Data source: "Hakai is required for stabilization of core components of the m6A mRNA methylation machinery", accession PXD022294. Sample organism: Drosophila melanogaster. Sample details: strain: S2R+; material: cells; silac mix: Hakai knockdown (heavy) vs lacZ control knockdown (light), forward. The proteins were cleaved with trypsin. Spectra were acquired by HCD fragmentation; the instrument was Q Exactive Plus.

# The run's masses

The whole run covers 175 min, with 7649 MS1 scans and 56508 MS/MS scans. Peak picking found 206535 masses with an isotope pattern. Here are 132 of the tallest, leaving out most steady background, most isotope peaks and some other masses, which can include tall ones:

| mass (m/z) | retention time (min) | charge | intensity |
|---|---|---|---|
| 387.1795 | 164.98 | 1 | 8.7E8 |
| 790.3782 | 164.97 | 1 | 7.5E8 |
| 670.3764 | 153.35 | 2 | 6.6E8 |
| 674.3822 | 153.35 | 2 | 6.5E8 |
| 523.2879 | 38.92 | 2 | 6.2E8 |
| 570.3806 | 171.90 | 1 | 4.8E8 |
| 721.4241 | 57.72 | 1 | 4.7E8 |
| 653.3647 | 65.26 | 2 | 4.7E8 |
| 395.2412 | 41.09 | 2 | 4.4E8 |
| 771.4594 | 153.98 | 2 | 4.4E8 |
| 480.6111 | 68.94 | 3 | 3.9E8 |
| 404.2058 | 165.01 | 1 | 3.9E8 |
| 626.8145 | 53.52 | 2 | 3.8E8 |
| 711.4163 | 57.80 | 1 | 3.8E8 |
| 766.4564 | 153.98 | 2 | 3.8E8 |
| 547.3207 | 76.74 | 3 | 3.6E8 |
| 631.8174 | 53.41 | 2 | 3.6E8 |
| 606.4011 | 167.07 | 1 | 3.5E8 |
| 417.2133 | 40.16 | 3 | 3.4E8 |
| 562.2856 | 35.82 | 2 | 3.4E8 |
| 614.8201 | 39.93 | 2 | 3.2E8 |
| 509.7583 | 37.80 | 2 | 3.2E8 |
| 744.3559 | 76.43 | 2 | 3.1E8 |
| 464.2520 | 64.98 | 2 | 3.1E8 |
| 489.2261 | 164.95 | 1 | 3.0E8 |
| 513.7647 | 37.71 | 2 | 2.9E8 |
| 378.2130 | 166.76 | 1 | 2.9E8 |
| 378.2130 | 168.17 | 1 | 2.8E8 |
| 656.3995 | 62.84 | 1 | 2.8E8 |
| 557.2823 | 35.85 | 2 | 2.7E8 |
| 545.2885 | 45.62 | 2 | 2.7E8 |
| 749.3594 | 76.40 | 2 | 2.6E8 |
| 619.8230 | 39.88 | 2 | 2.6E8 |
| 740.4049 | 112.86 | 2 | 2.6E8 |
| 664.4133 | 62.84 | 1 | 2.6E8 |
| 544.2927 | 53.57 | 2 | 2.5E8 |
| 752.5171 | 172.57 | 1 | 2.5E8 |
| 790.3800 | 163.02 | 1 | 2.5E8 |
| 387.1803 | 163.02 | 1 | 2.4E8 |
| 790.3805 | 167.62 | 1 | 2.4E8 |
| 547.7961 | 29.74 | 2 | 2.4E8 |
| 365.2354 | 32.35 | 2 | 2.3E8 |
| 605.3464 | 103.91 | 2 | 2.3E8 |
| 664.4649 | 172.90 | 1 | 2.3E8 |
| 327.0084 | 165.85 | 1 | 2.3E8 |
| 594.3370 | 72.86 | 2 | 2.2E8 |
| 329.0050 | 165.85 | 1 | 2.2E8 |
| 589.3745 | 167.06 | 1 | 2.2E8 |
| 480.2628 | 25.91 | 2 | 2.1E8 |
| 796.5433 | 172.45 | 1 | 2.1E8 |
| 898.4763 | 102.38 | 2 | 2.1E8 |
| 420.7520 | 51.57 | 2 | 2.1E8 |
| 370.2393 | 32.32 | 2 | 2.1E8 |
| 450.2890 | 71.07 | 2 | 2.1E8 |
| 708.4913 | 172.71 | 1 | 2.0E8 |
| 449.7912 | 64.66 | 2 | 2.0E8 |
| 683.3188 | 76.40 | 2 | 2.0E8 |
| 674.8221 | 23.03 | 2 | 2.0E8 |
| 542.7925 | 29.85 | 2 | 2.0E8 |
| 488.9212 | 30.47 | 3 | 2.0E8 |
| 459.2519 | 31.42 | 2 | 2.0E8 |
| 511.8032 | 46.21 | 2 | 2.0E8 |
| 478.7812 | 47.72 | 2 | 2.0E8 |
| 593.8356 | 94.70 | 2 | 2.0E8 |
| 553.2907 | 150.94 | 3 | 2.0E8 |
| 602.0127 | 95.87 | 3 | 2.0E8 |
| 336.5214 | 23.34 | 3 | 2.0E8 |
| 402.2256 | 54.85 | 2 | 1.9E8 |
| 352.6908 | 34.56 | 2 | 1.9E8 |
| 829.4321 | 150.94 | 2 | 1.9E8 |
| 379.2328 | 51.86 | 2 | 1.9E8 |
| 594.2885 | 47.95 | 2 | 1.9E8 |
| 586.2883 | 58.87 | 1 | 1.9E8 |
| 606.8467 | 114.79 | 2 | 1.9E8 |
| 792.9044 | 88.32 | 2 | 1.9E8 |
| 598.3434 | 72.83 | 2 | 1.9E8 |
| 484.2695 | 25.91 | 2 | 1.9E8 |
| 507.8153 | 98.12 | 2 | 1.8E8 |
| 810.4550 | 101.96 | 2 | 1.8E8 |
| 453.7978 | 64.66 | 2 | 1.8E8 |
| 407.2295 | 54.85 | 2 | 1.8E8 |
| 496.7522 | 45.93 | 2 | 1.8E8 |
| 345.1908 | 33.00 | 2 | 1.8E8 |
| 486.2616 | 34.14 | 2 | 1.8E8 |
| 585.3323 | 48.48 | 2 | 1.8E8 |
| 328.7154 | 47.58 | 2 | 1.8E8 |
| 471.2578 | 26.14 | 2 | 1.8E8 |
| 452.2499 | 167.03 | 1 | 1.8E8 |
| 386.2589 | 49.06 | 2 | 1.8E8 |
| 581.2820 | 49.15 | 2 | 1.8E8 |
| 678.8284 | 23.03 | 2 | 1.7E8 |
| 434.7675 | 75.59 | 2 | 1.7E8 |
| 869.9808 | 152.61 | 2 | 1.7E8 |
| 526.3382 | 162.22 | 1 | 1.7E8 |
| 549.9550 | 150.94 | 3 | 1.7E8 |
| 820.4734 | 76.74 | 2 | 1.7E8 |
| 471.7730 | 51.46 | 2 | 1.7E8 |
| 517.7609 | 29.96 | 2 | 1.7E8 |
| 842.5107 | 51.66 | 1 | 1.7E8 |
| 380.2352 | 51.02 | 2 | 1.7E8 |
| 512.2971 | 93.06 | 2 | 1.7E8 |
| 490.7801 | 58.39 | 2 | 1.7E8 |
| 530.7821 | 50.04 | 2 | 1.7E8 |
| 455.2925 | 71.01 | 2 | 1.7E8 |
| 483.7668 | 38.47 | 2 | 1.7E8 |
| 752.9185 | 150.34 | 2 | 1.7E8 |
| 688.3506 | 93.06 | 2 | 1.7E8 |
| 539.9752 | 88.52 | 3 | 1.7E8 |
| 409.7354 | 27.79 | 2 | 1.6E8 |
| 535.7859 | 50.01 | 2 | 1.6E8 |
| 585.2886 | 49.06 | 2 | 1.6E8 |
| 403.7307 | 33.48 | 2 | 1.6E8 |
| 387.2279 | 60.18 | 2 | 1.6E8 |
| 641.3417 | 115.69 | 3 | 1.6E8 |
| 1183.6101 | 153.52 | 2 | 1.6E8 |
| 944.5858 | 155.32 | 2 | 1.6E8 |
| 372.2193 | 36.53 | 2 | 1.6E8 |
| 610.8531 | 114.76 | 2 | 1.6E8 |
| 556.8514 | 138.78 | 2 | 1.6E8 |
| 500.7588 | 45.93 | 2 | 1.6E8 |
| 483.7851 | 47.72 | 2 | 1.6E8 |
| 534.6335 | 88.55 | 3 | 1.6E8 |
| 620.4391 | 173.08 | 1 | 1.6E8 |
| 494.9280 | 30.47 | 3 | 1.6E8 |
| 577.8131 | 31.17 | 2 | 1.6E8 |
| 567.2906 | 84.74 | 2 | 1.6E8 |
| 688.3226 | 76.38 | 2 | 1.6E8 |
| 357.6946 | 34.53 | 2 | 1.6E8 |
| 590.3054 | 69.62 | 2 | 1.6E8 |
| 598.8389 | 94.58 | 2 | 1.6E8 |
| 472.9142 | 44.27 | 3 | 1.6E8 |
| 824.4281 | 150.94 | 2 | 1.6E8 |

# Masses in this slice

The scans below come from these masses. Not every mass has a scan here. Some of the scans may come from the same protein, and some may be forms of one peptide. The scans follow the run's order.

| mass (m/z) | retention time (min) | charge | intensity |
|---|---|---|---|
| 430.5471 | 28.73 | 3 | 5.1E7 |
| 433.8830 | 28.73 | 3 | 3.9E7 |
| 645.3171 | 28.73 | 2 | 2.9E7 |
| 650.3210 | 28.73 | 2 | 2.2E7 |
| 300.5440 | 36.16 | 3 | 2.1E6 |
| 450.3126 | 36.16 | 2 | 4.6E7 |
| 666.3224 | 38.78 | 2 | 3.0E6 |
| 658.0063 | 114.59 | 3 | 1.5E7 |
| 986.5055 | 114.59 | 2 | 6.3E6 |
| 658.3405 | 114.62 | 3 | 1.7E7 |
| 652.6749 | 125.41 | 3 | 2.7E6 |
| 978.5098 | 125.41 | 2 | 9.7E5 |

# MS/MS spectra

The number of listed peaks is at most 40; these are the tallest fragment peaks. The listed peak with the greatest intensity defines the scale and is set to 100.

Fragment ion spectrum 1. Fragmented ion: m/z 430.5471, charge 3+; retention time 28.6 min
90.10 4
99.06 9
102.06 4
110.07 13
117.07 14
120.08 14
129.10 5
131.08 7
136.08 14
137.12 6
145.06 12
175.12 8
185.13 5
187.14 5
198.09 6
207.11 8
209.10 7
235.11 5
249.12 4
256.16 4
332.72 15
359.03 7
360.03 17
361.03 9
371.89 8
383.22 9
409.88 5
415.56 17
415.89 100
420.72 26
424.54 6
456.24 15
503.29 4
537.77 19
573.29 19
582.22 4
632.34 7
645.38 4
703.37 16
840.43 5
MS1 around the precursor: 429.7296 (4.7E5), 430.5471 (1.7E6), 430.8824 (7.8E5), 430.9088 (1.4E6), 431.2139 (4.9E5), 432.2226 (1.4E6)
Peptide matches:
* GSAYAHAENTLR (0.99)
Assigned peaks: {"y7++": 420.72, "y10++": 573.29, "y9++": 537.77, "y6": 703.37, "y8++": 456.24, "a2": 117.07, "Imm-Y": 136.08, "Imm-H": 110.07, "b2": 145.06, "y1": 175.12, "y5": 632.34, "b3-H2O": 198.09, "precursor-H2O+++": 424.54, "y7": 840.43, "y4": 503.29, "Imm-E": 102.06}

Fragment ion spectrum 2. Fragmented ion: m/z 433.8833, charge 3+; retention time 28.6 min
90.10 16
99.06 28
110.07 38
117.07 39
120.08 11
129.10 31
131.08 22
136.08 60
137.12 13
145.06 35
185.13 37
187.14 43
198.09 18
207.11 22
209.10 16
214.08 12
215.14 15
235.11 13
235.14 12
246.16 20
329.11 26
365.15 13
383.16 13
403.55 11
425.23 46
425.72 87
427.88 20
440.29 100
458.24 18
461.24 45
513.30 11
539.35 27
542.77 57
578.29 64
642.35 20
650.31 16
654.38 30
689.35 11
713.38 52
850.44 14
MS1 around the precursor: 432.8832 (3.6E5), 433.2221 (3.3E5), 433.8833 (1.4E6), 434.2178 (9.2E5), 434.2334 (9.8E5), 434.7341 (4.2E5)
Compared with scan 1, this peptide measures about 10.01 Da heavier. The peaks in common include scan 1's b2. Shifted by that mass: scan 1's y1 to 185.13, y4 to 513.30, y5 to 642.35, y6 to 713.38, y7 to 850.44.
Peptide matches:
* GSAYAHAENTLR[Label:13C(6)15N(4)] (0.99)
Assigned peaks: {"y7++": 425.72, "y10++": 578.29, "Imm-Y": 136.08, "y9++": 542.77, "y6": 713.38, "y8++": 461.24, "internal TL-CO": 187.14, "a2": 117.07, "Imm-H": 110.07, "y1": 185.13, "b2": 145.06, "internal AY-CO": 207.11, "precursor-H2O+++": 427.88, "y5": 642.35, "b3-H2O": 198.09, "internal AH": 209.10, "internal TL": 215.14, "y7": 850.44, "internal AY": 235.11, "y4": 513.30}

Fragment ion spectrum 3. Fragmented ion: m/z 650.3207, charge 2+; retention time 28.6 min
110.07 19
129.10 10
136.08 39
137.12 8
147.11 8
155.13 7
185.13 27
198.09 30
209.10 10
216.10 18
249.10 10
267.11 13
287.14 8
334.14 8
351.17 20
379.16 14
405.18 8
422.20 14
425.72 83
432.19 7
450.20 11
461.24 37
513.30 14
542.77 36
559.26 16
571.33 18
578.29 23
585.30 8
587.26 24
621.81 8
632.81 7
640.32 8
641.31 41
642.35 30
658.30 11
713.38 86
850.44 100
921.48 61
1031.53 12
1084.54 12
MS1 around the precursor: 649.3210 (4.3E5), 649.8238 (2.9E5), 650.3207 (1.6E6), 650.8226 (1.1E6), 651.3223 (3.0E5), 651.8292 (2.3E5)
The same neutral mass as scan 2, at another charge and at about the same time. The peaks in common include that scan's y4, y5, y6, y7, y7++, y8++, y9++ and y10++.
Peptide matches:
* GSAYAHAENTLR[Label:13C(6)15N(4)] (0.99)
Assigned peaks: {"y7": 850.44, "y6": 713.38, "y7++": 425.72, "y8": 921.48, "precursor-H2O++": 641.31, "Imm-Y": 136.08, "y8++": 461.24, "y9++": 542.77, "y5": 642.35, "b3-H2O": 198.09, "y1": 185.13, "b6": 587.26, "y10++": 578.29, "a4": 351.17, "Imm-H": 110.07, "b3": 216.10, "a6": 559.26, "b4": 379.16, "a5": 422.20, "y4": 513.30, "y9": 1084.54, "b5": 450.20, "b7": 658.30, "internal AH": 209.10, "y11++": 621.81, "b5-H2O": 432.19}

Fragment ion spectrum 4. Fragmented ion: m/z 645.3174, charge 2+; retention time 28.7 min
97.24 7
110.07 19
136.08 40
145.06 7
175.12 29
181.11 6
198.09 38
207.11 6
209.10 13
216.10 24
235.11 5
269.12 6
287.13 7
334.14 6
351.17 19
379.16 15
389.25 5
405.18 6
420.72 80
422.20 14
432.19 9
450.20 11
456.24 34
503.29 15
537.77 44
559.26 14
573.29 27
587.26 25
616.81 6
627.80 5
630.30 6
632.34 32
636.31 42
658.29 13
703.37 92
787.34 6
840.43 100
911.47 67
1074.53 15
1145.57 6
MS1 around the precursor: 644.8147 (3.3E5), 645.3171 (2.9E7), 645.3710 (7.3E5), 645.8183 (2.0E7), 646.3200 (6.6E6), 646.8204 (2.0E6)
The same neutral mass as scan 1, at another charge and at about the same time. The peaks in common include that scan's y4, y5, y6, y7, y7++, y8++, y9++ and y10++.
Peptide matches:
* GSAYAHAENTLR (0.99)
Assigned peaks: {"y7": 840.43, "y6": 703.37, "y7++": 420.72, "y8": 911.47, "y9++": 537.77, "precursor-H2O++": 636.31, "Imm-Y": 136.08, "b3-H2O": 198.09, "y8++": 456.24, "y5": 632.34, "y1": 175.12, "y10++": 573.29, "b6": 587.26, "b3": 216.10, "Imm-H": 110.07, "a4": 351.17, "y4": 503.29, "y9": 1074.53, "b4": 379.16, "a6": 559.26, "a5": 422.20, "internal AH": 209.10, "b7": 658.29, "b5": 450.20, "b5-H2O": 432.19, "b2": 145.06, "internal AY-CO": 207.11, "y11++": 616.81, "internal AH-CO": 181.11, "b8": 787.34, "y10": 1145.57, "a7": 630.30, "internal AY": 235.11, "y3": 389.25}

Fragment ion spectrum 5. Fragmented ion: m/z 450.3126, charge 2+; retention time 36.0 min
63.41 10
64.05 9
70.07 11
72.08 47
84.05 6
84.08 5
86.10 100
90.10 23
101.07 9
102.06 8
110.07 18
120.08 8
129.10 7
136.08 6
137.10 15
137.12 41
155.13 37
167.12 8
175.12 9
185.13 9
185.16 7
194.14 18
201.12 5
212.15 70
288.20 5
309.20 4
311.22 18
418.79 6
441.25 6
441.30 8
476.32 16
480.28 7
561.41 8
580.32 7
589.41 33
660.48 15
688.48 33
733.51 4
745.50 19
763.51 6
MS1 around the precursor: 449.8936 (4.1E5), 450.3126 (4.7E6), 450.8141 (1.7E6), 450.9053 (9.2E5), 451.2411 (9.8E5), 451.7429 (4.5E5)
Peptide matches:
* R[Label:13C(6)15N(4)]PLVIVGK[Label:13C(6)15N(2)] (0.99)
Assigned peaks: {"Imm-L/I": 86.10, "y2": 212.15, "Imm-V": 72.08, "y1-H2O": 137.12, "y1": 155.13, "b6": 688.48, "b5": 589.41, "b7": 745.50, "y2-H2O": 194.14, "y3": 311.22, "b4": 476.32, "a6": 660.48, "Imm-P": 70.07, "precursor-H2O++": 441.30, "a5": 561.41, "y7": 733.51}

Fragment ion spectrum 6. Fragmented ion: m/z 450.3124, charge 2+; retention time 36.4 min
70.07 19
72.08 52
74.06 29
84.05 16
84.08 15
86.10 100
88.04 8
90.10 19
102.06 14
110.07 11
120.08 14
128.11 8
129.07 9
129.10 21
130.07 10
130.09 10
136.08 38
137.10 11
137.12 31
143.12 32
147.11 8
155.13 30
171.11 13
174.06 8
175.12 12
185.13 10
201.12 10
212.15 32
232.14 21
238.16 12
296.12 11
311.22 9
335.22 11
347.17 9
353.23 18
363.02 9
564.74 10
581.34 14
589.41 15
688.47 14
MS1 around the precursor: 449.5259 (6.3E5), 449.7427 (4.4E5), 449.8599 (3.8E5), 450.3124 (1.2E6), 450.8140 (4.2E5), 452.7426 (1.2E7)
Peptide matches:
* R[Label:13C(6)15N(4)]PLVIVGK[Label:13C(6)15N(2)] (0.35)
Assigned peaks: {"Imm-L/I": 86.10, "Imm-V": 72.08, "y2": 212.15, "y1-H2O": 137.12, "y1": 155.13, "Imm-P": 70.07, "b5": 589.41, "b6": 688.47, "y3": 311.22}

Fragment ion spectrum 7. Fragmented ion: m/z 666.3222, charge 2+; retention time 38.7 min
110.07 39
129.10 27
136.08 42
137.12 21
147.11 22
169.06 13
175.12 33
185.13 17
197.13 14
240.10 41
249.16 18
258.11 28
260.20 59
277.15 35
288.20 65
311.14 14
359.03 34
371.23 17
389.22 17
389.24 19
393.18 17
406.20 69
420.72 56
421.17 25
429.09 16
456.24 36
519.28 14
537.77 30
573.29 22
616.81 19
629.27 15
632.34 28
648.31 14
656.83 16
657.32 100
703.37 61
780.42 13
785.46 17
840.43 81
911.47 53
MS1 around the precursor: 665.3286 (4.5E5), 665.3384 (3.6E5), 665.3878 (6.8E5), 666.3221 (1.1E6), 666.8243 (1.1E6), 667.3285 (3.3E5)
Compared with scan 4, the neutral mass is about 42.01 Da heavier. Recurring here: scan 4's y6, y7, y7++, y8, y8++, y9++, y10++ and y11++. Shifted by that mass: that scan's b3 to 258.11, b4 to 421.17, b6 to 629.27.
Peptide matches:
* [Acetyl]-GSAYAHAENTLR (0.85)
Assigned peaks: {"precursor-H2O++": 657.32, "y7": 840.43, "y2": 288.20, "y6": 703.37, "y7++": 420.72, "y8": 911.47, "Imm-Y": 136.08, "b3-H2O": 240.10, "Imm-H": 110.07, "y8++": 456.24, "y1": 175.12, "y9++": 537.77, "b3": 258.11, "y5": 632.34, "b4": 421.17, "y10++": 573.29, "y11++": 616.81, "a4": 393.18, "b6": 629.27, "b2-H2O": 169.06}

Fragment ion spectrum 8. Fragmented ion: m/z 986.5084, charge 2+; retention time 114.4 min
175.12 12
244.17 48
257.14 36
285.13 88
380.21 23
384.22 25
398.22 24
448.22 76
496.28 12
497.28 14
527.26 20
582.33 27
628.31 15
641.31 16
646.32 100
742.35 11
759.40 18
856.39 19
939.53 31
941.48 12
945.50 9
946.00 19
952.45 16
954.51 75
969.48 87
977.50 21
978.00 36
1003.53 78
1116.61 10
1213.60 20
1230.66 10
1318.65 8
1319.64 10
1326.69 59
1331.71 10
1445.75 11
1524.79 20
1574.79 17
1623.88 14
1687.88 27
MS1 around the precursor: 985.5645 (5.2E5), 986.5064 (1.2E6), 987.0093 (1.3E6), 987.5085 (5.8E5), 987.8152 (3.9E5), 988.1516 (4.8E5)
Peptide matches:
* HFIENTNLPFLPTPM[Oxidation]GK (0.99)
Assigned peaks: {"y6": 646.32, "b2": 285.13, "b8": 969.48, "y9": 1003.53, "y4": 448.22, "precursor-CH4SO++": 954.51, "b11": 1326.69, "a2": 257.14, "precursor-NH3++": 978.00, "y9-CH4SO": 939.53, "y6-CH4SO": 582.33, "y15": 1687.88, "y4-CH4SO": 384.22, "b3": 398.22, "b3-H2O": 380.21, "precursor-H2O++": 977.50, "b4": 527.26, "b13": 1524.79, "b10": 1213.60, "b7": 856.39, "y7": 759.40, "y14": 1574.79, "b5": 641.31, "b8-NH3": 952.45, "y6-H2O": 628.31, "y15-CH4SO": 1623.88, "a8": 941.48, "b6": 742.35, "y13": 1445.75, "y12": 1331.71, "y10": 1116.61, "y11": 1230.66}

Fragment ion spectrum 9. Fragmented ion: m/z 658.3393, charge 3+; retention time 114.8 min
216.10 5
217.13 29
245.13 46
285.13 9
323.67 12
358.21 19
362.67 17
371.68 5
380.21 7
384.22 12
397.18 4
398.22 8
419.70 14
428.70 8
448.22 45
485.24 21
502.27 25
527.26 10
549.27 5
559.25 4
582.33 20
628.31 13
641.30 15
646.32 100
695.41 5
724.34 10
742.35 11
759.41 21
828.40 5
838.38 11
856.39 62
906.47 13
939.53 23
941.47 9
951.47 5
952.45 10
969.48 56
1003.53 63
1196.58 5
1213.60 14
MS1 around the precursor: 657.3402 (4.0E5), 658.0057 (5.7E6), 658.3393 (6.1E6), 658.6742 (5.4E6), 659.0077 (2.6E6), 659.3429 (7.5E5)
Peptide matches:
* HFIENTNLPFLPTPM[Oxidation]GK picked at isotope +1 (0.99)
Assigned peaks: {"y6": 646.32, "y9": 1003.53, "b7": 856.39, "b8": 969.48, "internal PF": 245.13, "y4": 448.22, "internal PF-CO": 217.13, "y9++": 502.27, "y9-CH4SO": 939.53, "y7": 759.41, "b8++": 485.24, "y6-CH4SO": 582.33, "internal LPF": 358.21, "b6-H2O++": 362.67, "b5": 641.30, "b10": 1213.60, "b7-H2O++": 419.70, "y6-H2O": 628.31, "y8": 906.47, "y4-CH4SO": 384.22, "y6++": 323.67, "b6": 742.35, "b7-H2O": 838.38, "b8-NH3": 952.45, "b6-H2O": 724.34, "b4": 527.26, "b2": 285.13, "b3": 398.22, "b7++": 428.70, "y7++": 380.21, "internal NT": 216.10, "b6++": 371.68, "y5": 549.27, "b10-NH3": 1196.58, "y7-CH4SO": 695.41, "a7": 828.40, "b8-H2O": 951.47}

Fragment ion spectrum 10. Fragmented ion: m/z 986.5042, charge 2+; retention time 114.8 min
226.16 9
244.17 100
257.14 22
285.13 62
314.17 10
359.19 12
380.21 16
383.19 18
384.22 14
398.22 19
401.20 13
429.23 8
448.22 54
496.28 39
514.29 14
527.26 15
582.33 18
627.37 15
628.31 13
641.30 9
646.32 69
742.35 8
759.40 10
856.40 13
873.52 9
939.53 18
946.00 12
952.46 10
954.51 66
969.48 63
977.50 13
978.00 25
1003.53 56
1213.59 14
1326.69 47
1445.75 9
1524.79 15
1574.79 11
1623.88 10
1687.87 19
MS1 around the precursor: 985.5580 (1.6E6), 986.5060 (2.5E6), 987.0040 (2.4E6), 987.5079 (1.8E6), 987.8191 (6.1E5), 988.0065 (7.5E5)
Same precursor as scan 8 and at about the same time. The peaks in common include that scan's b13, y4, y6, y7, y9, y13, y14 and y15.
Peptide matches:
* HFIENTNLPFLPTPM[Oxidation]GK (0.99)
Assigned peaks: {"y6": 646.32, "precursor-CH4SO++": 954.51, "b8": 969.48, "b2": 285.13, "y9": 1003.53, "y4": 448.22, "b11": 1326.69, "precursor-NH3++": 978.00, "a2": 257.14, "b3": 398.22, "y15": 1687.87, "y9-CH4SO": 939.53, "y6-CH4SO": 582.33, "b3-H2O": 380.21, "b4": 527.26, "b13": 1524.79, "y4-CH4SO": 384.22, "b10": 1213.59, "b7": 856.40, "y6-H2O": 628.31, "precursor-H2O++": 977.50, "y14": 1574.79, "y7": 759.40, "y15-CH4SO": 1623.88, "b8-NH3": 952.46, "y13": 1445.75, "b5": 641.30, "b6": 742.35}

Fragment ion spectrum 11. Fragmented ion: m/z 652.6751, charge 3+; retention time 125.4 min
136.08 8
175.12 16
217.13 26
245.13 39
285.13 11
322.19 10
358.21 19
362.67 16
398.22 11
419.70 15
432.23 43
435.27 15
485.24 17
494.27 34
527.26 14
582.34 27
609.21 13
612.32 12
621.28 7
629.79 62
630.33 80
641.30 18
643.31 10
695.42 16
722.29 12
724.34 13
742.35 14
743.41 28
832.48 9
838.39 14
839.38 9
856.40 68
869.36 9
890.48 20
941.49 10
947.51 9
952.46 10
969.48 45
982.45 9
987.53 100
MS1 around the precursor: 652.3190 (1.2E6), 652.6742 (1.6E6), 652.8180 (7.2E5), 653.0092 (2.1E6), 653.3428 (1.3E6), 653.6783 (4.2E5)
Compared with scan 10, this peptide measures about 15.99 Da lighter. The peaks in common include scan 10's b2, b3, b4, b5, b6, b7 and b8. Shifted by that mass: scan 10's y4 to 432.23, y6 to 630.33, y7 to 743.41, y9 to 987.53.
Peptide matches:
* HFIENTNLPFLPTPMGK (0.99)
Assigned peaks: {"y9": 987.53, "y6": 630.33, "b7": 856.40, "b8": 969.48, "y4": 432.23, "internal PF": 245.13, "y9++": 494.27, "y7": 743.41, "internal PF-CO": 217.13, "y8": 890.48, "internal LPF": 358.21, "b5": 641.30, "b8++": 485.24, "b6-H2O++": 362.67, "b7-H2O++": 419.70, "b4": 527.26, "b6": 742.35, "b7-H2O": 838.39, "b6-H2O": 724.34, "y6-H2O": 612.32, "b2": 285.13, "b3": 398.22, "b8-NH3": 952.46, "a8": 941.49}
Apparently also in the isolation window: C[Nethylmaleimide]QDHLFLFR/2 at m/z 652.32, with y1 175.12, y2 322.19, y3 435.27, y4 582.34, b4 609.21, y5 695.42, b5 722.29, y6 832.48, b6 869.36, y7 947.51, b7 982.45

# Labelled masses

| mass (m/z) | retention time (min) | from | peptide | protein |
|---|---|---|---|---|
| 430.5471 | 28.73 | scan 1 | GSAYAHAENTLR | Hacl |
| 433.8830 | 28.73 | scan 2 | GSAYAHAENTLR[Label:13C(6)15N(4)] | Hacl |
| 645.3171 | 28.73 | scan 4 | GSAYAHAENTLR | Hacl |
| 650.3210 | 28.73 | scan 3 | GSAYAHAENTLR[Label:13C(6)15N(4)] | Hacl |
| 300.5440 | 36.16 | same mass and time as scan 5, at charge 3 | R[Label:13C(6)15N(4)]PLVIVGK[Label:13C(6)15N(2)] | Hacl |
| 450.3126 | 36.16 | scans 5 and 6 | R[Label:13C(6)15N(4)]PLVIVGK[Label:13C(6)15N(2)] | Hacl |
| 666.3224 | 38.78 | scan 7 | [Acetyl]-GSAYAHAENTLR | Hacl |
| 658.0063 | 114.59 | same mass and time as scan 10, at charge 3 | HFIENTNLPFLPTPM[Oxidation]GK | Hacl |
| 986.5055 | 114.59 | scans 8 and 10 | HFIENTNLPFLPTPM[Oxidation]GK | Hacl |
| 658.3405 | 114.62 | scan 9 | HFIENTNLPFLPTPM[Oxidation]GK picked at isotope +1 | Hacl |
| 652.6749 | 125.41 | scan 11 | HFIENTNLPFLPTPMGK | Hacl |
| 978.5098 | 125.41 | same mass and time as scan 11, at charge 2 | HFIENTNLPFLPTPMGK | Hacl |

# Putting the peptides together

- Scans 1, 2, 3, 4, 5, 7, 8, 9, 10 and 11: 3 peptides of 2-hydroxyacyl-CoA lyase (Hacl, Q7K3B7). These scans cover residues 205-241 of its 568 residues. Scan 6 may belong here too.